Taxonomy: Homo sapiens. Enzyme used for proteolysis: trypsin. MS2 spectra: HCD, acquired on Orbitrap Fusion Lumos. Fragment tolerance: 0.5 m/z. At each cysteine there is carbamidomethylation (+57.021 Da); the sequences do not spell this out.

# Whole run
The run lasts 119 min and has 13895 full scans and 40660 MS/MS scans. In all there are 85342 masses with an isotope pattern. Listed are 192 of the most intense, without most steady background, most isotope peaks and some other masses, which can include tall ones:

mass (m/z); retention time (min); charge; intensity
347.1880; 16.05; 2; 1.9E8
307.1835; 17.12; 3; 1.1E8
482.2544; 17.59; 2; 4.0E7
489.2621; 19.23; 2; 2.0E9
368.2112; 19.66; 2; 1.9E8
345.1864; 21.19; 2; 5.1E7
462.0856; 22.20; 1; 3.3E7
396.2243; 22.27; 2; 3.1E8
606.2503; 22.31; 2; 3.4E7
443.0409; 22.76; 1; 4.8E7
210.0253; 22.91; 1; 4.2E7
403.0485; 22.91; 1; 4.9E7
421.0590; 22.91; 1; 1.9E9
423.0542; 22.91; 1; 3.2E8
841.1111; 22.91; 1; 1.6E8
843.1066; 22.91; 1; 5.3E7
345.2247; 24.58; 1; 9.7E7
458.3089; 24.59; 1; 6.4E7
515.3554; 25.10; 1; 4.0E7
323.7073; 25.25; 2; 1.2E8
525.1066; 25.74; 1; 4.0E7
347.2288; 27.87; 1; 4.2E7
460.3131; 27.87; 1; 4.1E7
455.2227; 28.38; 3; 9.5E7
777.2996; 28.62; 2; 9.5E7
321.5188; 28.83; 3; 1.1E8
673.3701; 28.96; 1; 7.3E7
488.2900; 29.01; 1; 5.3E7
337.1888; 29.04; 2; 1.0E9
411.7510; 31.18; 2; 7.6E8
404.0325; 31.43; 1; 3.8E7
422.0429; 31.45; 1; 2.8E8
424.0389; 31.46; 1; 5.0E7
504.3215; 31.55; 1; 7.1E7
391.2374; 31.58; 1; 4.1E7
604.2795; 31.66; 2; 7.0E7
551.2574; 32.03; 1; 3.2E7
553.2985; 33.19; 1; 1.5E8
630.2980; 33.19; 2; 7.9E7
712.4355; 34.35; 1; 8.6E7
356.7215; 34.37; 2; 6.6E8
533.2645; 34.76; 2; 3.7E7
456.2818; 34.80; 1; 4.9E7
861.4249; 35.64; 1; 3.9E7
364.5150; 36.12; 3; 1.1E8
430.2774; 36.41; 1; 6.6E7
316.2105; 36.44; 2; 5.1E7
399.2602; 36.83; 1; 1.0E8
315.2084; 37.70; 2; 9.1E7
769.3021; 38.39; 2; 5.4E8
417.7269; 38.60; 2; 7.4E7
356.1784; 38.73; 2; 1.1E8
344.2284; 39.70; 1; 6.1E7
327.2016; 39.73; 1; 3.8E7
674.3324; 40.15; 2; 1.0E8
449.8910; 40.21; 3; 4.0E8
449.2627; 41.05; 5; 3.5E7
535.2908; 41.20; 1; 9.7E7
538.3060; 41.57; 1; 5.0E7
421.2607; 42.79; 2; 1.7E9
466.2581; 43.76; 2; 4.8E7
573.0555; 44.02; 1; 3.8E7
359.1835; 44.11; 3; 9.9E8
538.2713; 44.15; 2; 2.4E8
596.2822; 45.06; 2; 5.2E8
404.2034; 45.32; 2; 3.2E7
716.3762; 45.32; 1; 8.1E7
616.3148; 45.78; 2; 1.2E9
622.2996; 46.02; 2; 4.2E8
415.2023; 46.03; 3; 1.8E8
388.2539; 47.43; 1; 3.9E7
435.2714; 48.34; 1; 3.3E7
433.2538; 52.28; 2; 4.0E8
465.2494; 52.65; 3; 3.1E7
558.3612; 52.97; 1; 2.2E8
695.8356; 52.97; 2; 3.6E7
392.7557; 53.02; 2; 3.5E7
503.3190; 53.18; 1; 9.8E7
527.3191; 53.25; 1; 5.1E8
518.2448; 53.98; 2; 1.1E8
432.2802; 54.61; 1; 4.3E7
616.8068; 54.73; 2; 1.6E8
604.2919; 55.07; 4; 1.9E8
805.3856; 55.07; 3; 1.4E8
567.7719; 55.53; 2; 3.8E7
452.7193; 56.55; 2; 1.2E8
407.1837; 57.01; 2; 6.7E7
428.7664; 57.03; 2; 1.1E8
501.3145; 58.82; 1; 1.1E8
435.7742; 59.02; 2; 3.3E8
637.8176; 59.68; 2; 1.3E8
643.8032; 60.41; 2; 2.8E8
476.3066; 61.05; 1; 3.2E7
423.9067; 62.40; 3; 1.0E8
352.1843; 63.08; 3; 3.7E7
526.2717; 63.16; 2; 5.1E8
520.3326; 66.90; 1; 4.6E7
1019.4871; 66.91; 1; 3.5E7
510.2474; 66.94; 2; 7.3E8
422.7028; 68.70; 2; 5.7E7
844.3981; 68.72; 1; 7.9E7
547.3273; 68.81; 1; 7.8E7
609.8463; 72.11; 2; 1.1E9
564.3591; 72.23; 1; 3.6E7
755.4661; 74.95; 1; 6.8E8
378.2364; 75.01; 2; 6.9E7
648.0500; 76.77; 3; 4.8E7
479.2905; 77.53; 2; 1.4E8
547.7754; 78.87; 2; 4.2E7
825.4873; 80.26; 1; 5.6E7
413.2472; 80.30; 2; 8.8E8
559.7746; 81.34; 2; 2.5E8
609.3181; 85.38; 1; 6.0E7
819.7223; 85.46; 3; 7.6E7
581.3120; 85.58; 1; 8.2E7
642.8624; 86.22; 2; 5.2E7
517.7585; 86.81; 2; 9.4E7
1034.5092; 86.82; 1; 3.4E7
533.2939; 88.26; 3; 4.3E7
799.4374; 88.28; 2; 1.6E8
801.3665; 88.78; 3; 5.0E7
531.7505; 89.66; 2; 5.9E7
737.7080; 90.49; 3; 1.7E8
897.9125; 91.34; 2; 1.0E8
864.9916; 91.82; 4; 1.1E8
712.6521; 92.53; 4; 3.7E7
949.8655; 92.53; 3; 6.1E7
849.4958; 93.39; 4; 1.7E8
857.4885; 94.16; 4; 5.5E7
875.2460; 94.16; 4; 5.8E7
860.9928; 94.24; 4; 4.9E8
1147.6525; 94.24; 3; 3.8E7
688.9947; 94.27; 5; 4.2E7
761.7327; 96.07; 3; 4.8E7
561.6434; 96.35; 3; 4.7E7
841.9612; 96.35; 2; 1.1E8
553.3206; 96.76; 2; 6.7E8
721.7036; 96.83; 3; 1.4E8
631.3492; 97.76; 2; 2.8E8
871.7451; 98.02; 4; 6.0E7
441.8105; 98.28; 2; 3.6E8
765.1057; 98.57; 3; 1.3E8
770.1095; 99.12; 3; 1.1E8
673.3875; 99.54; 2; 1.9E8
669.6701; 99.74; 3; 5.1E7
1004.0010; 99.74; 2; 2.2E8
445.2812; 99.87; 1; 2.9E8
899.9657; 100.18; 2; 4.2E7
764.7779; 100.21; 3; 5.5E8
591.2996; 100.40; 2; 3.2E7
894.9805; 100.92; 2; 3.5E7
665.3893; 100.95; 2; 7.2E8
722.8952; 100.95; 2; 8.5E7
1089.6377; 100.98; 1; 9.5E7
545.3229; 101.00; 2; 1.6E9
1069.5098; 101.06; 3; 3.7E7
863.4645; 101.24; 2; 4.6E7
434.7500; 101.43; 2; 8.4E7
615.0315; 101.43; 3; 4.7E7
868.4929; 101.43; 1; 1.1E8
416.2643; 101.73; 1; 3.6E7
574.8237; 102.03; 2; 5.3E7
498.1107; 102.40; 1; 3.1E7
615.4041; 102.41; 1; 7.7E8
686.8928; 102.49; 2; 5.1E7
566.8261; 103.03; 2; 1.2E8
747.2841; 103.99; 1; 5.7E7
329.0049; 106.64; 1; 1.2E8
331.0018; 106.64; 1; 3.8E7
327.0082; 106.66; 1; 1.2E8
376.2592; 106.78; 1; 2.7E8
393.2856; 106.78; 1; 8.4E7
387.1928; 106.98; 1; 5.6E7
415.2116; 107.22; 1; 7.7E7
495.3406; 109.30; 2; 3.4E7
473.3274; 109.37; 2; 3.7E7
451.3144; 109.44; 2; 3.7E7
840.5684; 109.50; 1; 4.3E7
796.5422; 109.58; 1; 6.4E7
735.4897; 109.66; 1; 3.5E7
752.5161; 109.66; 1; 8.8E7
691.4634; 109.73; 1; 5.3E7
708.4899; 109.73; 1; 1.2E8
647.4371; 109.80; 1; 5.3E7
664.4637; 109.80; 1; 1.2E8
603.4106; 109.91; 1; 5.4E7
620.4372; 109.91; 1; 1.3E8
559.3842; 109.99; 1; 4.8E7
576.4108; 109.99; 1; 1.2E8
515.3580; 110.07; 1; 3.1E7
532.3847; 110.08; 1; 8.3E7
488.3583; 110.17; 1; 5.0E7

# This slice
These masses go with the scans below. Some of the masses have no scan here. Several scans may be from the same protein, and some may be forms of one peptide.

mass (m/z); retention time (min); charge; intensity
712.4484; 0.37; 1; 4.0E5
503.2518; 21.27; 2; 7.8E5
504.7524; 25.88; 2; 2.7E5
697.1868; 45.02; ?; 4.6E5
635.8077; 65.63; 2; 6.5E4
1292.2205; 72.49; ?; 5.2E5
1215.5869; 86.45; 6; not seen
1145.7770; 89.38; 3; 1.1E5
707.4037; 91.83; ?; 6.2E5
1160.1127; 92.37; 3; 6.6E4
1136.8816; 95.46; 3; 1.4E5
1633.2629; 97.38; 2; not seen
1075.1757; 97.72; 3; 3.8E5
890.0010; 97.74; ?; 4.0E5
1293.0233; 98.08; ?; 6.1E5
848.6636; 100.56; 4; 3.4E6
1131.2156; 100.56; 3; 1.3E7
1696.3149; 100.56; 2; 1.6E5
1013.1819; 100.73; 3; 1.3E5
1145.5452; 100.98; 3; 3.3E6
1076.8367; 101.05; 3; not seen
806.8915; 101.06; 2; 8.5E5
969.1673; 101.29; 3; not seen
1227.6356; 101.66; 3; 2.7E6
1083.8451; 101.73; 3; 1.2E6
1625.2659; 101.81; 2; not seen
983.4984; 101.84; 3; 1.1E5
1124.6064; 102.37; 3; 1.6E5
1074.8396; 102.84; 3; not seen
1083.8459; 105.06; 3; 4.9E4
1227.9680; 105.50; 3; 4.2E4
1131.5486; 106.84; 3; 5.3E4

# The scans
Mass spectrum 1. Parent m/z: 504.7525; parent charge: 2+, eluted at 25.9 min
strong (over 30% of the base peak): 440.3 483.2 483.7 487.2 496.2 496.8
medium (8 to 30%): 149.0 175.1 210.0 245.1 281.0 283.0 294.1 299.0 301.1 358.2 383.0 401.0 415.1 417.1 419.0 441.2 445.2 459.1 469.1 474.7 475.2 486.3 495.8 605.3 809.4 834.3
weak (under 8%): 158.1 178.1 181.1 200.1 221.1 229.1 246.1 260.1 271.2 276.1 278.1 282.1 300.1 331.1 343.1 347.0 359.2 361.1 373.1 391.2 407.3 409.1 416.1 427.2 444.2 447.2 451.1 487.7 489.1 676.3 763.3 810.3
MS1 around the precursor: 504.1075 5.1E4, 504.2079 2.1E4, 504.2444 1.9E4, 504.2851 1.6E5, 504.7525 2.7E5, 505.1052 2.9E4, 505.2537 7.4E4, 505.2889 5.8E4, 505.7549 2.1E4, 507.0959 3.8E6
First choice: [Carbamyl]-RGFSANSAR (more likely than not)
From: Keratin, type II cytoskeletal 6A (KRT6A, P02538) (or a close relative), a common contaminant, if the peptide is right
Peak annotations: 175.1 = y1+; 447.2 = y4+; 605.3 = y6+; 809.4 = y8+; 200.1 = b1+; 676.3 = b6+; 763.3 = b7+; 834.3 = b8+; 158.1 = y1-NH3+; 495.8 = parent-H2O++; 810.3 = y8+ isotope

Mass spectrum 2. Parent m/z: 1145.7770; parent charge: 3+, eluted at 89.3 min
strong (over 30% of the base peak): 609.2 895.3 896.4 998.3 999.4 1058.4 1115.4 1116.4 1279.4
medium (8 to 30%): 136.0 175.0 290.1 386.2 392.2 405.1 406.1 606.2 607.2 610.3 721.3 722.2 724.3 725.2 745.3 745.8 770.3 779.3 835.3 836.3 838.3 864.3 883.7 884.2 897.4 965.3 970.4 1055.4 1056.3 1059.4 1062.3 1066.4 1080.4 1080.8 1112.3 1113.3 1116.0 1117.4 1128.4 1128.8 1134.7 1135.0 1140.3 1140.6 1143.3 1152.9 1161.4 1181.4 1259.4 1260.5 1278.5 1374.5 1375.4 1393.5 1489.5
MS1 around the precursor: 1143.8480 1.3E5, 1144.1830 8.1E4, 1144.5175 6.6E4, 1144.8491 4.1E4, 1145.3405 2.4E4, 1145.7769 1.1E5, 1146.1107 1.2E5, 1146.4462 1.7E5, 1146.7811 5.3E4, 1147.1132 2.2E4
First choice: RGGDGYDGGYGGFDDYGGYNNYGYGNDGFDDR (almost certain)
From: Heterogeneous nuclear ribonucleoprotein H3 (HNRNPH3, P31942)
Peak annotations: 175.0 = y1+; 290.1 = y2+; 405.1 = y3+; 609.2 = y5+; 724.3 = y6+; 838.3 = y7+; 895.3 = y8+; 1058.4 = y9+; 1115.4 = y10+; 1278.5 = y11+; 386.2 = b4+; 606.2 = b6+; 721.3 = b7+; 835.3 = b9+; 998.3 = b10+; 1055.4 = b11+; 1112.3 = b12+; 1259.4 = b13+; 1374.5 = b14+; 1489.5 = b15+; 745.8 = b15++; 1161.4 = b22++; 1260.5 = y11-H2O+; 970.4 = a10+; 136.0 = imm(Y); 610.3 = y5+ isotope; 722.2 = b7+ isotope; 836.3 = b9+ isotope; 896.4 = y8+ isotope; 1059.4 = y9+ isotope; 1113.3 = b12+ isotope

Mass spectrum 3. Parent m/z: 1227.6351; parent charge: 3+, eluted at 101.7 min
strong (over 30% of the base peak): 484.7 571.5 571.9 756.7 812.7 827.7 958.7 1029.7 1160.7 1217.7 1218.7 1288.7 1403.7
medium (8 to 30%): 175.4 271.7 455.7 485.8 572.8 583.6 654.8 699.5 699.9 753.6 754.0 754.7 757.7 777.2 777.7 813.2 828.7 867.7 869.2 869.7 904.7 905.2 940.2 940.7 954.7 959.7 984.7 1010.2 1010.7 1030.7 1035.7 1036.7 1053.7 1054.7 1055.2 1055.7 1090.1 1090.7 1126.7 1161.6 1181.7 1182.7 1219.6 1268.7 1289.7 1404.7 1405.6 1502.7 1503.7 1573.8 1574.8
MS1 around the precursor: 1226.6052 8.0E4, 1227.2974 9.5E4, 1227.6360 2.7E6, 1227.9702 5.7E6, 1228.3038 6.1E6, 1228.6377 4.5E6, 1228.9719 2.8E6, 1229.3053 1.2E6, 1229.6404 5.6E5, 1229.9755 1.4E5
First choice: AQAALQAVNSVQSGNLALAASAAAVDAGMAMAGQSPVLR (almost certain)
From: Polypyrimidine tract-binding protein 1 (PTBP1, P26599)
Peak annotations: 175.4 = y1+; 484.7 = y4+; 571.5 = y5+; 699.5 = y6+; 756.7 = y7+; 827.7 = y8+; 958.7 = y9+; 1029.7 = y10+; 1160.7 = y11+; 1217.7 = y12+; 1288.7 = y13+; 1403.7 = y14+; 1502.7 = y15+; 1573.8 = y16+; 583.6 = b6+; 753.6 = b8+; 867.7 = b9+; 954.7 = b10+; 1053.7 = b11+; 1181.7 = b12+; 1268.7 = b13+; 777.2 = b16++; 812.7 = b17++; 904.7 = b19++; 940.2 = b20++; 1054.7 = b23++; 1090.1 = b24++; 1035.7 = b11-H2O+; 1010.2 = b22-H2O++; 485.8 = y4+ isotope; 757.7 = y7+ isotope; 828.7 = y8+ isotope; 959.7 = y9+ isotope; 1030.7 = y10+ isotope; 1036.7 = b11-H2O+ isotope; 1161.6 = y11+ isotope; 1182.7 = b12+ isotope; 1218.7 = y12+ isotope; 1289.7 = y13+ isotope; 1404.7 = y14+ isotope; 1503.7 = y15+ isotope; 1574.8 = y16+ isotope

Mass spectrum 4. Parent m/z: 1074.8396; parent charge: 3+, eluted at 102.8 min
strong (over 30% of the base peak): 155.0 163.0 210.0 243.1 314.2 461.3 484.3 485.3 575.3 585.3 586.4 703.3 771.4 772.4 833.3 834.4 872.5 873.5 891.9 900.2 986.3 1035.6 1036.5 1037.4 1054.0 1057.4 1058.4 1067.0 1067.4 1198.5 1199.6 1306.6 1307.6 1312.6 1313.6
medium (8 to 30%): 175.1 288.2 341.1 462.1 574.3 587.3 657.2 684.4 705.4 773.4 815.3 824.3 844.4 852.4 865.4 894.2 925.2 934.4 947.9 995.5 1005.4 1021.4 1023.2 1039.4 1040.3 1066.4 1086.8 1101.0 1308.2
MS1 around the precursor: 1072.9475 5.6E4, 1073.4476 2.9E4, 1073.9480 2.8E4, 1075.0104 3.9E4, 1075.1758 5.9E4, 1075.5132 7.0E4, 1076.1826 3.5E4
First choice: NQAFIEMNTEEAANTM[Oxidation]VNYYTSVTPVLR (highly likely); alternatively NQAFIEM[Oxidation]NTEEAANTMVNYYTSVTPVLR (less likely)
The doubt is over which residue is modified.
From: Polypyrimidine tract-binding protein 1 (PTBP1, P26599)
Peak annotations for the first candidate: 175.1 = y1+; 288.2 = y2+; 484.3 = y4+; 585.3 = y5+; 684.4 = y6+; 771.4 = y7+; 872.5 = y8+; 1035.6 = y9+; 1312.6 = y11+; 657.2 = y11++; 1023.2 = y18++; 243.1 = b2+; 314.2 = b3+; 461.3 = b4+; 574.3 = b5+; 703.3 = b6+; 1307.6 = b11+; 833.3 = b15++; 1021.4 = a9+; 873.5 = y8+ isotope

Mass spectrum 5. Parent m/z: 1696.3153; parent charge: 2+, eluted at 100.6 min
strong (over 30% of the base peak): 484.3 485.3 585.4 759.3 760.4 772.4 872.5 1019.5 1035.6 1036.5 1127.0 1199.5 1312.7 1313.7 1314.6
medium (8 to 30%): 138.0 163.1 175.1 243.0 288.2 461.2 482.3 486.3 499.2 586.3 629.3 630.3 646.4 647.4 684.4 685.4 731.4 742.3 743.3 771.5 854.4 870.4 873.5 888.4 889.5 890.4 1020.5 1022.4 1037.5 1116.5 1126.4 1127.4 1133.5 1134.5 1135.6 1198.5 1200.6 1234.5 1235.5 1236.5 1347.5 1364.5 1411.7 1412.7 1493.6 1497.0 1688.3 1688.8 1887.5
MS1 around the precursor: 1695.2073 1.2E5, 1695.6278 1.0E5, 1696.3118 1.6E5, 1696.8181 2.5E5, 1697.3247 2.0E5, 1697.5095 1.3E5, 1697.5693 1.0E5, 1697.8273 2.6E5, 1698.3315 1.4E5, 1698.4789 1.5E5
Compared with scan 4, this peptide measures about 169.12 Da heavier. Shared peaks include that scan's y2+, y4+, y5+, y6+, y7+, y8+, y9+ and y11+.
First choice: GKNQAFIEMNTEEAANTMVNYYTSVTPVLR (almost certain)
From: Polypyrimidine tract-binding protein 1 (PTBP1, P26599)
Peak annotations: 175.1 = y1+; 288.2 = y2+; 484.3 = y4+; 585.4 = y5+; 684.4 = y6+; 771.5 = y7+; 872.5 = y8+; 1035.6 = y9+; 1198.5 = y10+; 1312.7 = y11+; 1411.7 = y12+; 499.2 = b5+; 646.4 = b6+; 759.3 = b7+; 888.4 = b8+; 1019.5 = b9+; 1133.5 = b10+; 1234.5 = b11+; 854.4 = y8-H2O+; 482.3 = b5-NH3+; 629.3 = b6-NH3+; 742.3 = b7-NH3+; 870.4 = b8-H2O+; 1116.5 = b10-NH3+; 731.4 = a7+; 1688.3 = parent-NH3++; 586.3 = y5+ isotope; 647.4 = b6+ isotope; 760.4 = b7+ isotope; 873.5 = y8+ isotope; 1134.5 = b10+ isotope

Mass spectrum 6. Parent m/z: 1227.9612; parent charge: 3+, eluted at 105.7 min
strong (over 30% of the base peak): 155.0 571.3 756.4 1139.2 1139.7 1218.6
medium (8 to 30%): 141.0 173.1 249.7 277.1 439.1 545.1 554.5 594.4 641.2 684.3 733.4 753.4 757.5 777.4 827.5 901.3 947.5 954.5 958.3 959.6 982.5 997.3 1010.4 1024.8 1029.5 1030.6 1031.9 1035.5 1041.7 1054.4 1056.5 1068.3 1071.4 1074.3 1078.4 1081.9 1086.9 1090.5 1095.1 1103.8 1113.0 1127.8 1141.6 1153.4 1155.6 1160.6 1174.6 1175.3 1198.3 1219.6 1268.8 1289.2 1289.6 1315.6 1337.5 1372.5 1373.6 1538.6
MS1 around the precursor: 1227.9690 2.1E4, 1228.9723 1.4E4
First choice: AQAALQAVNSVQSGN[Deamidated]LALAASAAAVDAGMAMAGQSPVLR (less likely); alternatively AQAALQAVNSVQ[Deamidated]SGNLALAASAAAVDAGMAMAGQSPVLR (less likely)
The doubt is over which residue is modified.
From: Polypyrimidine tract-binding protein 1 (PTBP1, P26599), if the peptide is right
Peak annotations for the first candidate: 571.3 = y5+; 756.4 = y7+; 827.5 = y8+; 1160.6 = y11+; 1315.6 = y28++; 753.4 = b8+; 954.5 = b10+; 1268.8 = b13+; 1090.5 = b24++; 1139.7 = b25++; 1035.5 = b11-H2O+; 1029.5 = y10+ or y22++; 757.5 = y7+ isotope

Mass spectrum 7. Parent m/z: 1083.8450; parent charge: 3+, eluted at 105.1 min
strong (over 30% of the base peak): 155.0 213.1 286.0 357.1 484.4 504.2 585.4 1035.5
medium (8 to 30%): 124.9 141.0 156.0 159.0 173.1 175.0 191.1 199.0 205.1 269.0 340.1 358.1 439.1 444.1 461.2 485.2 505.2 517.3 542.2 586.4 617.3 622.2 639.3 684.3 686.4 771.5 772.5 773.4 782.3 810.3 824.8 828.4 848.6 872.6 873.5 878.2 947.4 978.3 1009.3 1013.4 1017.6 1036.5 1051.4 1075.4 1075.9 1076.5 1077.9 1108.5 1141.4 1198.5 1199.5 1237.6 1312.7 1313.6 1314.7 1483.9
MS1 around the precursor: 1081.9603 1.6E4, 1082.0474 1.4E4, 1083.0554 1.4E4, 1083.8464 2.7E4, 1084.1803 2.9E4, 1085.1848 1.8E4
First choice: [Carbamyl]-NQAFIEMNTEEAANTMVNYYTSVTPVLR (about even)
From: Polypyrimidine tract-binding protein 1 (PTBP1, P26599), if the peptide is right
Peak annotations: 175.0 = y1+; 484.4 = y4+; 585.4 = y5+; 684.3 = y6+; 771.5 = y7+; 872.6 = y8+; 1035.5 = y9+; 1198.5 = y10+; 1312.7 = y11+; 286.0 = b2+; 357.1 = b3+; 504.2 = b4+; 617.3 = b5+; 1108.5 = b19++; 269.0 = b2-NH3+; 340.1 = b3-NH3+; 1075.4 = b9-NH3+; 1017.6 = b18-H2O++ or y9-H2O+; 1077.9 = parent-H2O+++; 358.1 = b3+ isotope; 485.2 = y4+ isotope; 505.2 = b4+ isotope; 586.4 = y5+ isotope; 772.5 = y7+ isotope; 1036.5 = y9+ isotope

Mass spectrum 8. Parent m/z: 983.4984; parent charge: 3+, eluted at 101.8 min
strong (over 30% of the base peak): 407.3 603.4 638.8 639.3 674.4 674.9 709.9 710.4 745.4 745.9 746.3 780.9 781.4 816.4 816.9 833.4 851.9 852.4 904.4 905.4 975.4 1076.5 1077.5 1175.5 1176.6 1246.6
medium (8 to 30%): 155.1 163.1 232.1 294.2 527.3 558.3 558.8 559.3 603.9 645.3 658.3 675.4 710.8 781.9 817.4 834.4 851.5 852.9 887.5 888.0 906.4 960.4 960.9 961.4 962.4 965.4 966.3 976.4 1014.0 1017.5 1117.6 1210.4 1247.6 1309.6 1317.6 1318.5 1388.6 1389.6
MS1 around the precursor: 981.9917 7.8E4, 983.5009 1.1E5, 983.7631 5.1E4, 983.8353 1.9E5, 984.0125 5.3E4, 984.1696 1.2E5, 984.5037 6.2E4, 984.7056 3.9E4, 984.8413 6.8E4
First choice: [Carbamyl]-HLLPTSGAAATAAAAAAAAAAVTAASTSYYGR (less likely)
From: RNA-binding protein 4 (RBM4, Q9BWF3), if the peptide is right
Peak annotations: 232.1 = y2+; 558.3 = y4+; 645.3 = y5+; 746.3 = y6+; 833.4 = y7+; 904.4 = y8+; 975.4 = y9+; 1076.5 = y10+; 1175.5 = y11+; 1246.6 = y12+; 1317.6 = y13+; 1388.6 = y14+; 294.2 = b2+; 407.3 = b3+; 603.4 = b13++; 639.3 = b14++; 709.9 = b16++; 745.4 = b17++; 780.9 = b18++; 816.4 = b19++; 851.9 = b20++; 887.5 = b21++; 1014.0 = b24-H2O++; 674.4 = b15++ or b6-H2O+; 834.4 = y7+ isotope; 905.4 = y8+ isotope; 976.4 = y9+ isotope; 1077.5 = y10+ isotope; 1176.6 = y11+ isotope; 1247.6 = y12+ isotope; 1318.5 = y13+ isotope; 1389.6 = y14+ isotope

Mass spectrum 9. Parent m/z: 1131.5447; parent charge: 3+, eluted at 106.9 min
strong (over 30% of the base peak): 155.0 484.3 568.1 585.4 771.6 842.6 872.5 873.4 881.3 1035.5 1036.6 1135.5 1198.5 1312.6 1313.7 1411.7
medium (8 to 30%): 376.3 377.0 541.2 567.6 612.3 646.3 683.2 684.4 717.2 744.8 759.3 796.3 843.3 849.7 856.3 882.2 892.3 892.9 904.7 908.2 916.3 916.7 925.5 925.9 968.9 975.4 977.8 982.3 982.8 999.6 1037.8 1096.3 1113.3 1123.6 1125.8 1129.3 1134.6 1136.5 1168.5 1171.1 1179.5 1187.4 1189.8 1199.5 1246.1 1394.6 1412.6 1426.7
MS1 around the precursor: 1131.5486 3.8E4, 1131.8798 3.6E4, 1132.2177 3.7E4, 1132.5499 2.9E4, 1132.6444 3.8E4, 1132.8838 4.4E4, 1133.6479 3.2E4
Compared with scan 5, this peptide measures about 1.00 Da heavier. Shared peaks include that scan's y5+, y6+, y7+, y8+, y9+, y10+, y11+ and y12+.
First choice: GKNQAFIEMN[Deamidated]TEEAANTMVNYYTSVTPVLR (highly likely); alternatively GKNQAFIEMNTEEAAN[Deamidated]TMVNYYTSVTPVLR (less likely)
The doubt is over which residue is modified.
From: Polypyrimidine tract-binding protein 1 (PTBP1, P26599)
Peak annotations for the first candidate: 484.3 = y4+; 585.4 = y5+; 684.4 = y6+; 771.6 = y7+; 872.5 = y8+; 1035.5 = y9+; 1198.5 = y10+; 1312.6 = y11+; 1411.7 = y12+; 1187.4 = y21++; 646.3 = b6+; 759.3 = b7+; 1134.6 = b10+; 568.1 = b10++; 925.9 = b17++; 1179.5 = b21++; 1394.6 = y12-NH3+; 982.8 = b18-NH3++ or b18-H2O++; 1125.8 = parent-H2O+++; 1036.6 = y9+ isotope; 1199.5 = y10+ isotope; 1313.7 = y11+ isotope; 1412.6 = y12+ isotope

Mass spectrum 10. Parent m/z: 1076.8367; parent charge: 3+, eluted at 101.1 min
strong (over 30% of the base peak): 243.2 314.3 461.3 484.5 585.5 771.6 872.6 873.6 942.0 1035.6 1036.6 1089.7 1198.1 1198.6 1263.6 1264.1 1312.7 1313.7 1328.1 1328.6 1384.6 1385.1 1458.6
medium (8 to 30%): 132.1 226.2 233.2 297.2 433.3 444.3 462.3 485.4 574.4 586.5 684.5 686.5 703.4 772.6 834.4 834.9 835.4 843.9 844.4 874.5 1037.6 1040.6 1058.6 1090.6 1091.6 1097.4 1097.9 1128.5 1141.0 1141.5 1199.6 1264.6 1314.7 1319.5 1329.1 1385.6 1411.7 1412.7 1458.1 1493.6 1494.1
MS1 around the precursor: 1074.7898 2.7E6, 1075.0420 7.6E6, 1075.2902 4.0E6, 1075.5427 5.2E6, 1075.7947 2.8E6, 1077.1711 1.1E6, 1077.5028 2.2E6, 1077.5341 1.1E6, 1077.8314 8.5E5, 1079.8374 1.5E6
Relative to scan 4, this peptide measures about 5.99 Da heavier. The peaks in common include scan 4's b6+, y4+, y5+, y6+, y7+, y8+, y9+ and y11+.
First choice: NQAFIEMNTEEAANTMVNYYTSVTPVLR plus a sodium ion in place of a proton (+21.982 Da), site not determined (highly likely)
From: Polypyrimidine tract-binding protein 1 (PTBP1, P26599)
Peak annotations: 484.5 = y4+; 585.5 = y5+; 684.5 = y6+; 771.6 = y7+; 872.6 = y8+; 1035.6 = y9+; 1312.7 = y11+; 1411.7 = y12+; 1141.5 = y20++; 1198.1 = y21++; 1263.6 = y22++; 1328.6 = y23++; 1385.1 = y24++; 1458.6 = y25++; 1494.1 = y26++; 243.2 = b2+; 314.3 = b3+; 461.3 = b4+; 574.4 = b5+; 703.4 = b6+; 834.4 = b7+; 843.9 = b15++; 1097.9 = b19++; 226.2 = b2-NH3+; 297.2 = b3-NH3+; 444.3 = b4-NH3+; 686.5 = b6-NH3+; 834.9 = b15-H2O++; 433.3 = a4+; 462.3 = b4+ isotope; 485.4 = y4+ isotope; 586.5 = y5+ isotope; 772.6 = y7+ isotope; 873.6 = y8+ isotope; 1036.6 = y9+ isotope; 1313.7 = y11+ isotope; 1412.7 = y12+ isotope

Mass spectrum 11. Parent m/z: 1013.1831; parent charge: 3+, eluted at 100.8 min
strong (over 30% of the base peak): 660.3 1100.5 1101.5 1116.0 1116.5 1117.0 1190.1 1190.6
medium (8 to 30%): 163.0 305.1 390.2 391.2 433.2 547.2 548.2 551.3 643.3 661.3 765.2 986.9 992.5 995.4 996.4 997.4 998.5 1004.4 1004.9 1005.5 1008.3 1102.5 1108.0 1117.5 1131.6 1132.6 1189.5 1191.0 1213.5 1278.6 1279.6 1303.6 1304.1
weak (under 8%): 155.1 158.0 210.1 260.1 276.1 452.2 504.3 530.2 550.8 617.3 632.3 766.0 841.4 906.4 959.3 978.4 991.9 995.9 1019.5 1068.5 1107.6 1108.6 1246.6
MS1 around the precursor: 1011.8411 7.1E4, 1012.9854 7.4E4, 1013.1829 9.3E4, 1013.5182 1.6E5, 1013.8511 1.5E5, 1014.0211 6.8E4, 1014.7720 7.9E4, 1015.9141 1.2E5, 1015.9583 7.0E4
First choice: [Carbamyl]-NFQNIFPPSATLHLSNIPPSVSEEDLK (about even)
From: Polypyrimidine tract-binding protein 1 (PTBP1, P26599), if the peptide is right
Peak annotations: 260.1 = y2+; 504.3 = y4+; 906.4 = y8+; 1100.5 = y10+; 550.8 = y10++; 1213.5 = y11+; 1116.5 = y21++; 1190.1 = y22++; 1246.6 = y23++; 1303.6 = y24++; 158.0 = b1+; 305.1 = b2+; 433.2 = b3+; 547.2 = b4+; 660.3 = b5+; 530.2 = b4-NH3+; 643.3 = b5-NH3+; 632.3 = a5+; 1131.6 = a10+

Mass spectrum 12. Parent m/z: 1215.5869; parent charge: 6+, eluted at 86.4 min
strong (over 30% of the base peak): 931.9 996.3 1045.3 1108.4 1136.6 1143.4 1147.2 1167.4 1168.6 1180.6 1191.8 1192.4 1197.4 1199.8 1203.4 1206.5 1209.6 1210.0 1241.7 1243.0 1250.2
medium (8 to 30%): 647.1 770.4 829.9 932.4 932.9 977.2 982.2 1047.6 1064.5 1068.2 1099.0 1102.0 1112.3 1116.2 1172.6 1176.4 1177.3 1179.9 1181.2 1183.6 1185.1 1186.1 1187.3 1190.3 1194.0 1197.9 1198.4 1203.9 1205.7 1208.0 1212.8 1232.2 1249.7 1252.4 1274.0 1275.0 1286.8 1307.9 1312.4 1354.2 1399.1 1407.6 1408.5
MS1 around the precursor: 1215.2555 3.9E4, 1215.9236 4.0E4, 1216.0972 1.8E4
First choice: unidentified

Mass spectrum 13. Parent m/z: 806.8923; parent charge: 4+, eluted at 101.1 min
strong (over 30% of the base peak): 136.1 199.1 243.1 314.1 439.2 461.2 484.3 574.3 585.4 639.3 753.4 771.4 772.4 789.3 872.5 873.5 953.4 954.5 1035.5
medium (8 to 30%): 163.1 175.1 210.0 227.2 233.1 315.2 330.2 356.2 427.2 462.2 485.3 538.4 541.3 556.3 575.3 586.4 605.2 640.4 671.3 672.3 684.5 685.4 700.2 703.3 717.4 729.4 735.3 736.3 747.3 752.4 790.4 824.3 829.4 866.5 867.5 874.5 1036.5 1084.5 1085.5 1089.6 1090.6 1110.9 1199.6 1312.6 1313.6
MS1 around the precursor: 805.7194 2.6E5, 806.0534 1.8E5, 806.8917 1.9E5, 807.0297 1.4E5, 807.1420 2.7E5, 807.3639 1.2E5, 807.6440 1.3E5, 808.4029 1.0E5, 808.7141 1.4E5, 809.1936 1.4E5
First choice: NQAFIEMNTEEAANTM[Oxidation]VNYYTSVTPVLR picked at isotope +2 (about even); alternatively NQAFIEM[Oxidation]NTEEAANTMVNYYTSVTPVLR picked at isotope +2 (less likely)
The doubt is over which residue is modified.
From: Polypyrimidine tract-binding protein 1 (PTBP1, P26599), if the peptide is right
Peak annotations for the first candidate: 175.1 = y1+; 484.3 = y4+; 585.4 = y5+; 684.5 = y6+; 771.4 = y7+; 872.5 = y8+; 1035.5 = y9+; 1312.6 = y11+; 243.1 = b2+; 314.1 = b3+; 461.2 = b4+; 574.3 = b5+; 703.3 = b6+; 556.3 = b5-H2O+; 136.1 = imm(Y); 462.2 = b4+ isotope; 485.3 = y4+ isotope; 575.3 = b5+ isotope; 586.4 = y5+ isotope; 772.4 = y7+ isotope; 873.5 = y8+ isotope; 1036.5 = y9+ isotope; 1313.6 = y11+ isotope

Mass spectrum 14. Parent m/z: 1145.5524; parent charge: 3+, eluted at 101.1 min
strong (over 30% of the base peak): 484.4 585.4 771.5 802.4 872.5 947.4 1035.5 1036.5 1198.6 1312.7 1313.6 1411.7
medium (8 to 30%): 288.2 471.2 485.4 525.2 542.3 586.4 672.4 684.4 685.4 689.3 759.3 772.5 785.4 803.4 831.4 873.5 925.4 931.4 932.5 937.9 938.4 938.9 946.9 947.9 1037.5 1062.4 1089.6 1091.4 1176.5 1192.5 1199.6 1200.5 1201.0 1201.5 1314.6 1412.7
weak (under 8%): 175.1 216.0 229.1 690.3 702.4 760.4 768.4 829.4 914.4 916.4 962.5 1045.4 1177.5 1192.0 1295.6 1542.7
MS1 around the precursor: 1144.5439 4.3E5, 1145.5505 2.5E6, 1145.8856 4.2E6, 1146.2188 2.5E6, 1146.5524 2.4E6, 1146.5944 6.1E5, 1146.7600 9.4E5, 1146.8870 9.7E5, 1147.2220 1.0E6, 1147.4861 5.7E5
Compared with scan 5, this peptide measures about 43.02 Da heavier. Recurring here: that scan's y5+, y6+, y7+, y8+, y9+, y10+, y11+ and y12+. Shifted by that mass: that scan's b5+ to 542.3, b6+ to 689.3, b7+ to 802.4, b8+ to 931.4, b10+ to 1176.5.
First choice: [Carbamyl]-GKNQAFIEMNTEEAANTMVNYYTSVTPVLR (highly likely)
From: Polypyrimidine tract-binding protein 1 (PTBP1, P26599)
Peak annotations: 175.1 = y1+; 288.2 = y2+; 484.4 = y4+; 585.4 = y5+; 684.4 = y6+; 771.5 = y7+; 872.5 = y8+; 1035.5 = y9+; 1198.6 = y10+; 1312.7 = y11+; 1411.7 = y12+; 1542.7 = y13+; 229.1 = b2+; 471.2 = b4+; 542.3 = b5+; 689.3 = b6+; 802.4 = b7+; 931.4 = b8+; 1176.5 = b10+; 768.4 = b13++; 947.4 = b17++; 1201.0 = b21++; 1295.6 = y11-NH3+; 525.2 = b5-NH3+; 672.4 = b6-NH3+; 785.4 = b7-NH3+; 914.4 = b8-NH3+; 1045.4 = b9-NH3+; 937.9 = b17-H2O++; 1062.4 = b9+ or b19++; 485.4 = y4+ isotope; 586.4 = y5+ isotope; 685.4 = y6+ isotope; 690.3 = b6+ isotope; 772.5 = y7+ isotope; 803.4 = b7+ isotope; 873.5 = y8+ isotope; 932.5 = b8+ isotope; 1036.5 = y9+ isotope; 1177.5 = b10+ isotope; 1199.6 = y10+ isotope; 1313.6 = y11+ isotope; 1412.7 = y12+ isotope

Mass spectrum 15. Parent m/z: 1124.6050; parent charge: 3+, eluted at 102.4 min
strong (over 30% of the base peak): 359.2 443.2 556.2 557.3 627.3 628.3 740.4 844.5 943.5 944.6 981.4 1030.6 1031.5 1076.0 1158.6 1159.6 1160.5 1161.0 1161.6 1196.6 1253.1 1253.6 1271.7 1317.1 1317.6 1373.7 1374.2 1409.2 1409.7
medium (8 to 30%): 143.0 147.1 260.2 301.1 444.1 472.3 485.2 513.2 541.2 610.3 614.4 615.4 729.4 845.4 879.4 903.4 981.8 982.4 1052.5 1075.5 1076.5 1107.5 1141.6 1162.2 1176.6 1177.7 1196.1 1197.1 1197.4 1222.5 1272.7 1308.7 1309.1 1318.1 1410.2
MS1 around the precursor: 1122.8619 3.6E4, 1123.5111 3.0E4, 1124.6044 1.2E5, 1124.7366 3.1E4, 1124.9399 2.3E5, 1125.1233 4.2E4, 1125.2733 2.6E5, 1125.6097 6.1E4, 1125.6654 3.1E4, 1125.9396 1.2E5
First choice: [Carbamyl]-VADNLAIQLAAVTEDKYEILQSVDDAAIVIK (about even)
From: Interleukin enhancer-binding factor 3 (ILF3, Q12906), if the peptide is right
Peak annotations: 147.1 = y1+; 260.2 = y2+; 359.2 = y3+; 472.3 = y4+; 614.4 = y6+; 729.4 = y7+; 844.5 = y8+; 943.5 = y9+; 1030.6 = y10+; 1158.6 = y11+; 1271.7 = y12+; 903.4 = y16++; 1076.0 = y19++; 1161.0 = y21++; 1196.6 = y22++; 1253.1 = y23++; 1317.1 = y24++; 1373.7 = y25++; 1409.2 = y26++; 143.0 = b1+; 443.2 = b4+; 556.2 = b5+; 627.3 = b6+; 740.4 = b7+; 981.4 = b9+; 1052.5 = b10+; 1222.5 = b12+; 1107.5 = b20++; 1141.6 = y11-NH3+; 610.3 = b6-NH3+; 301.1 = a3+; 557.3 = b5+ isotope; 845.4 = y8+ isotope; 1031.5 = y10+ isotope; 1159.6 = y11+ isotope; 1272.7 = y12+ isotope

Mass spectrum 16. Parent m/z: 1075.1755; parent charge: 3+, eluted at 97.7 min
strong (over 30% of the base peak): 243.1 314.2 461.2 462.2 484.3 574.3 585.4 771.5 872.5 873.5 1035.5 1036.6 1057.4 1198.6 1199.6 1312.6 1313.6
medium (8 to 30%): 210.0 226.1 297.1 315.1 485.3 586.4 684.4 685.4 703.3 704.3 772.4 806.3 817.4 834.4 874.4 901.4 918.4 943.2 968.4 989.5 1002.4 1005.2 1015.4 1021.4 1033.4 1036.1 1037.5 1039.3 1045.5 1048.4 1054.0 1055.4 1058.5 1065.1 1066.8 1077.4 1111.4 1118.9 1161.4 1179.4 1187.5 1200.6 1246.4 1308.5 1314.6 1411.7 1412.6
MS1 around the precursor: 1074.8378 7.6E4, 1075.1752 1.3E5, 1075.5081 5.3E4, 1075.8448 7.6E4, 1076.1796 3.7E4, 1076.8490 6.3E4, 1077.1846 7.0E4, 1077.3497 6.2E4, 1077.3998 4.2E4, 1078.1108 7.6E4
First choice: NQAFIEMNTEEAANTM[Oxidation]VNYYTSVTPVLR picked at isotope +1 (more likely than not); alternatively NQAFIEMN[Deamidated]TEEAANTM[Oxidation]VNYYTSVTPVLR (less likely)
The 1 Da shift has two readings: isotope or deamidation.
From: Polypyrimidine tract-binding protein 1 (PTBP1, P26599)
Peak annotations for the first candidate: 484.3 = y4+; 585.4 = y5+; 684.4 = y6+; 771.5 = y7+; 872.5 = y8+; 1035.5 = y9+; 1198.6 = y10+; 1312.6 = y11+; 1411.7 = y12+; 243.1 = b2+; 314.2 = b3+; 461.2 = b4+; 574.3 = b5+; 703.3 = b6+; 834.4 = b7+; 226.1 = b2-NH3+; 297.1 = b3-NH3+; 817.4 = b7-NH3+; 1161.4 = b10-NH3+; 485.3 = y4+ isotope; 586.4 = y5+ isotope; 704.3 = b6+ isotope; 772.4 = y7+ isotope; 1199.6 = y10+ isotope; 1313.6 = y11+ isotope

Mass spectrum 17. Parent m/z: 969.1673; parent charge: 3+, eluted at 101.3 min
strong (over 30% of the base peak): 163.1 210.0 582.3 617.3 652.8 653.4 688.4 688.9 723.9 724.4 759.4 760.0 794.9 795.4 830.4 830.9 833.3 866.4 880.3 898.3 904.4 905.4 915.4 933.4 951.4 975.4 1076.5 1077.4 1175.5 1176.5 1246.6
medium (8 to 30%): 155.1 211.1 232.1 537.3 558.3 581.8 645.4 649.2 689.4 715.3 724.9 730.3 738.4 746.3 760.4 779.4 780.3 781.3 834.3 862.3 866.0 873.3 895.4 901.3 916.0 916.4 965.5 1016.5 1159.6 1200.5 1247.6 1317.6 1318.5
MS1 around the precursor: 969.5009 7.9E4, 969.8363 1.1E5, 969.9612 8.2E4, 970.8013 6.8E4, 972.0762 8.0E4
First choice: HLLPTSGAAATAAAAAAAAAAVTAASTSYYGR (almost certain)
From: RNA-binding protein 4 (RBM4, Q9BWF3)
Peak annotations: 232.1 = y2+; 558.3 = y4+; 645.4 = y5+; 746.3 = y6+; 833.3 = y7+; 904.4 = y8+; 975.4 = y9+; 1076.5 = y10+; 1175.5 = y11+; 1246.6 = y12+; 1317.6 = y13+; 730.3 = y15++; 649.2 = b6+; 582.3 = b13++; 617.3 = b14++; 652.8 = b15++; 723.9 = b17++; 794.9 = b19++; 830.9 = b20++; 866.4 = b21++; 915.4 = b22++; 688.4 = b16++ or b7-H2O+; 759.4 = b18++ or b8-H2O+; 834.3 = y7+ isotope; 905.4 = y8+ isotope; 1077.4 = y10+ isotope; 1247.6 = y12+ isotope; 1318.5 = y13+ isotope

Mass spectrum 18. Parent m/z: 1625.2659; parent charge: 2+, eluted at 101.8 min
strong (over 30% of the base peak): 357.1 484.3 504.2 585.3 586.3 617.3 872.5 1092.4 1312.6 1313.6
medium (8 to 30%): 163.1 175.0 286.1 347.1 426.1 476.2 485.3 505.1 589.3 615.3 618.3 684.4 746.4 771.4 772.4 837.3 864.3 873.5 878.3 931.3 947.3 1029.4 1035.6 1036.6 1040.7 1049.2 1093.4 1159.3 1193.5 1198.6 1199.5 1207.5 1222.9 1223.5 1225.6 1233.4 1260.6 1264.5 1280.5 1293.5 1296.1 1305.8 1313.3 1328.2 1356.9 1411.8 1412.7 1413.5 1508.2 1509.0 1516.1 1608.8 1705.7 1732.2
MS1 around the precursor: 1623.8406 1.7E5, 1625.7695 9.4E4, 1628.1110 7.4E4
Against scan 14, this peptide measures about 185.12 Da lighter. Recurring here: scan 14's y5+, y6+, y7+, y8+, y9+, y10+, y11+ and y12+. Shifted by that mass: that scan's b4+ to 286.1 (b2+ here), b5+ to 357.1 (b3+ here), b6+ to 504.2 (b4+ here), b7+ to 617.3 (b5+ here), b8+ to 746.4 (b6+ here).
First choice: [Carbamyl]-NQAFIEMNTEEAANTMVNYYTSVTPVLR (highly likely)
From: Polypyrimidine tract-binding protein 1 (PTBP1, P26599)
Peak annotations: 175.0 = y1+; 484.3 = y4+; 585.3 = y5+; 684.4 = y6+; 771.4 = y7+; 872.5 = y8+; 1035.6 = y9+; 1198.6 = y10+; 1312.6 = y11+; 1411.8 = y12+; 286.1 = b2+; 357.1 = b3+; 504.2 = b4+; 617.3 = b5+; 746.4 = b6+; 1092.4 = b9+; 476.2 = a4+; 589.3 = a5+; 1193.5 = a10+; 485.3 = y4+ isotope; 586.3 = y5+ isotope; 618.3 = b5+ isotope; 873.5 = y8+ isotope; 1093.4 = b9+ isotope; 1199.5 = y10+ isotope

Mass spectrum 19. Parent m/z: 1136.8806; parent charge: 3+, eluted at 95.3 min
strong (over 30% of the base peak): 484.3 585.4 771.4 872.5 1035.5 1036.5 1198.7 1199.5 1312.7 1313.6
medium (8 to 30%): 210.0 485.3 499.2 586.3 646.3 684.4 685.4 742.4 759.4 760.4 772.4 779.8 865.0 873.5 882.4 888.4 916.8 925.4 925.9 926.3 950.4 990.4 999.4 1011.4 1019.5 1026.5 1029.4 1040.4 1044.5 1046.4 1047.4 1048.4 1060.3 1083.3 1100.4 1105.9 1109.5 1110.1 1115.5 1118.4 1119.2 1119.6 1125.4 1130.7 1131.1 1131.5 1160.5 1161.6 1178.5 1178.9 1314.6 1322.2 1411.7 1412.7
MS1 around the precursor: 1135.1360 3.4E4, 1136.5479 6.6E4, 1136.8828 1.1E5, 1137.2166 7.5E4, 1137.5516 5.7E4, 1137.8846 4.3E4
First choice: GKNQAFIEMNTEEAANTM[Oxidation]VNYYTSVTPVLR picked at isotope +1 (more likely than not)
From: Polypyrimidine tract-binding protein 1 (PTBP1, P26599), if the peptide is right
Peak annotations: 484.3 = y4+; 585.4 = y5+; 684.4 = y6+; 771.4 = y7+; 872.5 = y8+; 1035.5 = y9+; 1198.7 = y10+; 1312.7 = y11+; 1411.7 = y12+; 779.8 = y13++; 499.2 = b5+; 646.3 = b6+; 759.4 = b7+; 888.4 = b8+; 1019.5 = b9+; 925.4 = b17++; 999.4 = b18++; 1105.9 = b20++; 742.4 = b7-NH3+; 1115.5 = b10-H2O+; 1130.7 = parent-H2O+++; 485.3 = y4+ isotope; 586.3 = y5+ isotope; 772.4 = y7+ isotope; 873.5 = y8+ isotope; 1036.5 = y9+ isotope; 1199.5 = y10+ isotope; 1313.6 = y11+ isotope

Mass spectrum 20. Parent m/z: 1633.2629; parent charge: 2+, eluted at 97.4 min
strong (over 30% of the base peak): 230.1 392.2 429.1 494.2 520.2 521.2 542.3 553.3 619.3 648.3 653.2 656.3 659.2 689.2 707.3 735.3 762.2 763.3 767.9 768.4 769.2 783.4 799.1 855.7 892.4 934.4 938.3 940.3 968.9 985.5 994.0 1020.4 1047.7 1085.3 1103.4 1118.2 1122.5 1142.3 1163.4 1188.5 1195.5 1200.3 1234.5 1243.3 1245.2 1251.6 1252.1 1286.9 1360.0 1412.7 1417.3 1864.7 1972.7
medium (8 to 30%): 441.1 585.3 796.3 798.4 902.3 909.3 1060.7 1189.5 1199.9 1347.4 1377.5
First choice: DIENQYETQITQIEHEVSSSGQEVQSSAK picked at isotope +1 (more likely than not)
From: Keratin, type I cytoskeletal 9 (KRT9, P35527) (or a close relative), a common contaminant, if the peptide is right
Peak annotations: 392.2 = y4+; 520.2 = y5+; 619.3 = y6+; 1020.4 = y10+; 1251.6 = y23++; 892.4 = b7+; 1234.5 = b10+; 1103.4 = b9-H2O+

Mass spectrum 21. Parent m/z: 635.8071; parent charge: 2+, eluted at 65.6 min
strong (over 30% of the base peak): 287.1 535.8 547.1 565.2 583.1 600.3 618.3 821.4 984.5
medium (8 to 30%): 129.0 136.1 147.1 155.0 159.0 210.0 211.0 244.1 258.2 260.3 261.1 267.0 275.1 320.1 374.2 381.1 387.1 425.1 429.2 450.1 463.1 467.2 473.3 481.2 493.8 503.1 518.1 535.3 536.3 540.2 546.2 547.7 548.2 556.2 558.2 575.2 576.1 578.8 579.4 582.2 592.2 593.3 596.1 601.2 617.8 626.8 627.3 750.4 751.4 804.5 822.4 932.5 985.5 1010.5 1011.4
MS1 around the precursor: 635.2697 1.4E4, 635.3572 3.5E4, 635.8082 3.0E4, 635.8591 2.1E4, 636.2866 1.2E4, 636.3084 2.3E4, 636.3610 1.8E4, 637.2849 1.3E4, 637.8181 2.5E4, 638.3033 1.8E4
First choice: [Carbamyl]-DQYANYVVQK (highly likely)
From: Pumilio homolog 1 (PUM1, Q14671) (or a close relative)
Peak annotations: 147.1 = y1+; 275.1 = y2+; 374.2 = y3+; 473.3 = y4+; 750.4 = y6+; 821.4 = y7+; 984.5 = y8+; 159.0 = b1+; 287.1 = b2+; 450.1 = b3+; 503.1 = b4-H2O+; 626.8 = parent-H2O++; 136.1 = imm(Y); 751.4 = y6+ isotope; 822.4 = y7+ isotope; 985.5 = y8+ isotope

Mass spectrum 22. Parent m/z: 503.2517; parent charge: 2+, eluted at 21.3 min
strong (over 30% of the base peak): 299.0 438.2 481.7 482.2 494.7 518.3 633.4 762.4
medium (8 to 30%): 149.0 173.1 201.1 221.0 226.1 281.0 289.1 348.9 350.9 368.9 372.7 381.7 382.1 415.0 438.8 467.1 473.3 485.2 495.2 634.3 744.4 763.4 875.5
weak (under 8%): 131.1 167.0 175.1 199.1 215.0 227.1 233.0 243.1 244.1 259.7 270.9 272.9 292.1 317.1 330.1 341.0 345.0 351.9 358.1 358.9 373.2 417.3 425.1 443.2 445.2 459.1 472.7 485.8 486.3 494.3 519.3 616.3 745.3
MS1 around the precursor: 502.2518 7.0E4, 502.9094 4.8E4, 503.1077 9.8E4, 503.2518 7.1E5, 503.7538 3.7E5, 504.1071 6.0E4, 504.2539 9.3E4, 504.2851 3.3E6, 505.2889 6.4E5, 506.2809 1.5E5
First choice: [Carbamyl]-SLEDTKNR (highly likely)
From: Keratin, type I cytoskeletal 9 (KRT9, P35527) (or a close relative), a common contaminant
Peak annotations: 175.1 = y1+; 289.1 = y2+; 417.3 = y3+; 518.3 = y4+; 259.7 = y4++; 633.4 = y5+; 317.1 = y5++; 762.4 = y6+; 381.7 = y6++; 875.5 = y7+; 438.2 = y7++; 131.1 = b1+; 244.1 = b2+; 373.2 = b3+; 616.3 = y5-NH3+; 744.4 = y6-H2O+; 372.7 = y6-H2O++; 226.1 = b2-H2O+; 494.7 = parent-H2O++; 495.2 = parent-NH3++; 519.3 = y4+ isotope; 634.3 = y5+ isotope; 763.4 = y6+ isotope

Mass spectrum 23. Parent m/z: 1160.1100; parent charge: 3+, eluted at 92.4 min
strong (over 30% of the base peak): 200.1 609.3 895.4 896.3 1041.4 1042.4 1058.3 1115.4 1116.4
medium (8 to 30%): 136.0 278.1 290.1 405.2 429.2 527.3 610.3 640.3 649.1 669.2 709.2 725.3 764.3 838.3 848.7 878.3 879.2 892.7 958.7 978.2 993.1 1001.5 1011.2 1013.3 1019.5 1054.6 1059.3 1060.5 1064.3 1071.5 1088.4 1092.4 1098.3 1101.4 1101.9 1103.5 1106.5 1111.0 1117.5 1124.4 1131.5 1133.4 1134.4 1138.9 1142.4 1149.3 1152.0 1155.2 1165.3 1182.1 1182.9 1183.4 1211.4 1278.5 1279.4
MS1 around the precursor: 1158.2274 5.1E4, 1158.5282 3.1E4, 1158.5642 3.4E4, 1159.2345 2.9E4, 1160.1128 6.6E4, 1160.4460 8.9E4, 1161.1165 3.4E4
Against scan 2, the neutral mass is about 43.00 Da heavier. Shared peaks include scan 2's y2+, y3+, y5+, y7+, y8+, y9+, y10+ and y11+. Moved by the same mass: that scan's b4+ to 429.2, b6+ to 649.1, b7+ to 764.3, b9+ to 878.3, b10+ to 1041.4.
First choice: [Carbamyl]-RGGDGYDGGYGGFDDYGGYNNYGYGNDGFDDR (highly likely)
From: Heterogeneous nuclear ribonucleoprotein H3 (HNRNPH3, P31942)
Peak annotations: 290.1 = y2+; 405.2 = y3+; 609.3 = y5+; 838.3 = y7+; 895.4 = y8+; 1058.3 = y9+; 1115.4 = y10+; 1278.5 = y11+; 200.1 = b1+; 429.2 = b4+; 649.1 = b6+; 764.3 = b7+; 878.3 = b9+; 1041.4 = b10+; 709.2 = b14++; 1101.4 = b21++; 1098.3 = b11+ or y10-NH3+; 136.0 = imm(Y); 610.3 = y5+ isotope; 896.3 = y8+ isotope; 1059.3 = y9+ isotope; 1116.4 = y10+ isotope; 1279.4 = y11+ isotope

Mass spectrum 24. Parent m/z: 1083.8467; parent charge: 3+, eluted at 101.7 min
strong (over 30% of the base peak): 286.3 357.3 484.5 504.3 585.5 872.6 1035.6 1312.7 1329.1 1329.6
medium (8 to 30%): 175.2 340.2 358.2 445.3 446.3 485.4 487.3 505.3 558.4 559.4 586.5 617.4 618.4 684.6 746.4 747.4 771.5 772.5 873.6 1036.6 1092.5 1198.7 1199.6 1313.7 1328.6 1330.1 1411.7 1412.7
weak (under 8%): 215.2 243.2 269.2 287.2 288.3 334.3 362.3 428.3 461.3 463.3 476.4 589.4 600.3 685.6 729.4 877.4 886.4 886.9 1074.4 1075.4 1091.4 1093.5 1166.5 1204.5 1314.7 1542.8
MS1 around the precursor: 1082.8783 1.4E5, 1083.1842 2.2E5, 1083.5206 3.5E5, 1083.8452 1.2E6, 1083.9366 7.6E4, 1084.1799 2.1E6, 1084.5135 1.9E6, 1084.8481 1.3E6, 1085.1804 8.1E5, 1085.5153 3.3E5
The same neutral mass as scan 18, in a different charge state and at about the same time. The peaks in common include scan 18's y5+, y6+, y7+, y8+, y9+, y10+, y11+ and y12+.
First choice: [Carbamyl]-NQAFIEMNTEEAANTMVNYYTSVTPVLR (more likely than not)
From: Polypyrimidine tract-binding protein 1 (PTBP1, P26599), if the peptide is right
Peak annotations: 175.2 = y1+; 288.3 = y2+; 484.5 = y4+; 585.5 = y5+; 684.6 = y6+; 771.5 = y7+; 872.6 = y8+; 1035.6 = y9+; 1198.7 = y10+; 1312.7 = y11+; 1411.7 = y12+; 1542.8 = y13+; 286.3 = b2+; 357.3 = b3+; 504.3 = b4+; 617.4 = b5+; 746.4 = b6+; 877.4 = b7+; 1092.5 = b9+; 269.2 = b2-NH3+; 340.2 = b3-NH3+; 487.3 = b4-NH3+; 600.3 = b5-NH3+; 729.4 = b6-NH3+; 476.4 = a4+; 589.4 = a5+; 358.2 = b3+ isotope; 485.4 = y4+ isotope; 505.3 = b4+ isotope; 586.5 = y5+ isotope; 618.4 = b5+ isotope; 685.6 = y6+ isotope; 747.4 = b6+ isotope; 772.5 = y7+ isotope; 873.6 = y8+ isotope; 1036.6 = y9+ isotope; 1093.5 = b9+ isotope; 1199.6 = y10+ isotope; 1313.7 = y11+ isotope; 1412.7 = y12+ isotope

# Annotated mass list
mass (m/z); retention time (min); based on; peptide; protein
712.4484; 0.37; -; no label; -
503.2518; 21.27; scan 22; [Carbamyl]-SLEDTKNR; KRT9 (or a close relative), a contaminant
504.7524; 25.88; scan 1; [Carbamyl]-RGFSANSAR (uncertain); KRT6A (or a close relative), a contaminant, if the peptide is right
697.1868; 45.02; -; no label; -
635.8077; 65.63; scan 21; [Carbamyl]-DQYANYVVQK; PUM1 (or a close relative)
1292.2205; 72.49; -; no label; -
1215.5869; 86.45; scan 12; no label; -
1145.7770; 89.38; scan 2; RGGDGYDGGYGGFDDYGGYNNYGYGNDGFDDR; HNRNPH3
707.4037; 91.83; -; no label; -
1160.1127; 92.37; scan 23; [Carbamyl]-RGGDGYDGGYGGFDDYGGYNNYGYGNDGFDDR; HNRNPH3
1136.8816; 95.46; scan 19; GKNQAFIEMNTEEAANTM[Oxidation]VNYYTSVTPVLR picked at isotope +1 (uncertain); PTBP1, if the peptide is right
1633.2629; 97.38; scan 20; DIENQYETQITQIEHEVSSSGQEVQSSAK picked at isotope +1 (uncertain); KRT9 (or a close relative), a contaminant, if the peptide is right
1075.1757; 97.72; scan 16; NQAFIEMNTEEAANTM[Oxidation]VNYYTSVTPVLR picked at isotope +1 (uncertain); PTBP1
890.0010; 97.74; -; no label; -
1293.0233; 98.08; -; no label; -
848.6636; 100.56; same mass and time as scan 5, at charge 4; GKNQAFIEMNTEEAANTMVNYYTSVTPVLR; PTBP1
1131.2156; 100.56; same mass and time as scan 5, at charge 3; GKNQAFIEMNTEEAANTMVNYYTSVTPVLR; PTBP1
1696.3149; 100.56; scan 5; GKNQAFIEMNTEEAANTMVNYYTSVTPVLR; PTBP1
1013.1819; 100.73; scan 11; [Carbamyl]-NFQNIFPPSATLHLSNIPPSVSEEDLK (only a guess); PTBP1, if the peptide is right
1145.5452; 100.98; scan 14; [Carbamyl]-GKNQAFIEMNTEEAANTMVNYYTSVTPVLR; PTBP1
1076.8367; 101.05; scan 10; NQAFIEMNTEEAANTMVNYYTSVTPVLR with a sodium ion in place of a proton (+21.982 Da) (unlocalised); PTBP1
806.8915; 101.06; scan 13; NQAFIEMNTEEAANTM[Oxidation]VNYYTSVTPVLR picked at isotope +2 (only a guess); PTBP1, if the peptide is right
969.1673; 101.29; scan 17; HLLPTSGAAATAAAAAAAAAAVTAASTSYYGR; RBM4
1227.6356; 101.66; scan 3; AQAALQAVNSVQSGNLALAASAAAVDAGMAMAGQSPVLR; PTBP1
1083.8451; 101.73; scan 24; [Carbamyl]-NQAFIEMNTEEAANTMVNYYTSVTPVLR (uncertain); PTBP1, if the peptide is right
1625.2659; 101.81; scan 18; [Carbamyl]-NQAFIEMNTEEAANTMVNYYTSVTPVLR; PTBP1
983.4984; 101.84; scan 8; [Carbamyl]-HLLPTSGAAATAAAAAAAAAAVTAASTSYYGR (only a guess); RBM4, if the peptide is right
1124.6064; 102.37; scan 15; [Carbamyl]-VADNLAIQLAAVTEDKYEILQSVDDAAIVIK (only a guess); ILF3, if the peptide is right
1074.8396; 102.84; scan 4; NQAFIEMNTEEAANTM[Oxidation]VNYYTSVTPVLR (site uncertain); PTBP1
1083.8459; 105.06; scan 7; [Carbamyl]-NQAFIEMNTEEAANTMVNYYTSVTPVLR (only a guess); PTBP1, if the peptide is right
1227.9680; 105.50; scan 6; AQAALQAVNSVQSGN[Deamidated]LALAASAAAVDAGMAMAGQSPVLR (only a guess); PTBP1, if the peptide is right
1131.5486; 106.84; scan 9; GKNQAFIEMN[Deamidated]TEEAANTMVNYYTSVTPVLR (site uncertain); PTBP1

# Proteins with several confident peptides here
- Scans 3, 4, 5, 9, 10, 14, 16 and 18: 3 peptides of Polypyrimidine tract-binding protein 1 (PTBP1, P26599). These scans cover residues 93-122 and 147-185 of its 557 residues. Scans 6, 7, 11, 13, 19 and 24 may belong here too.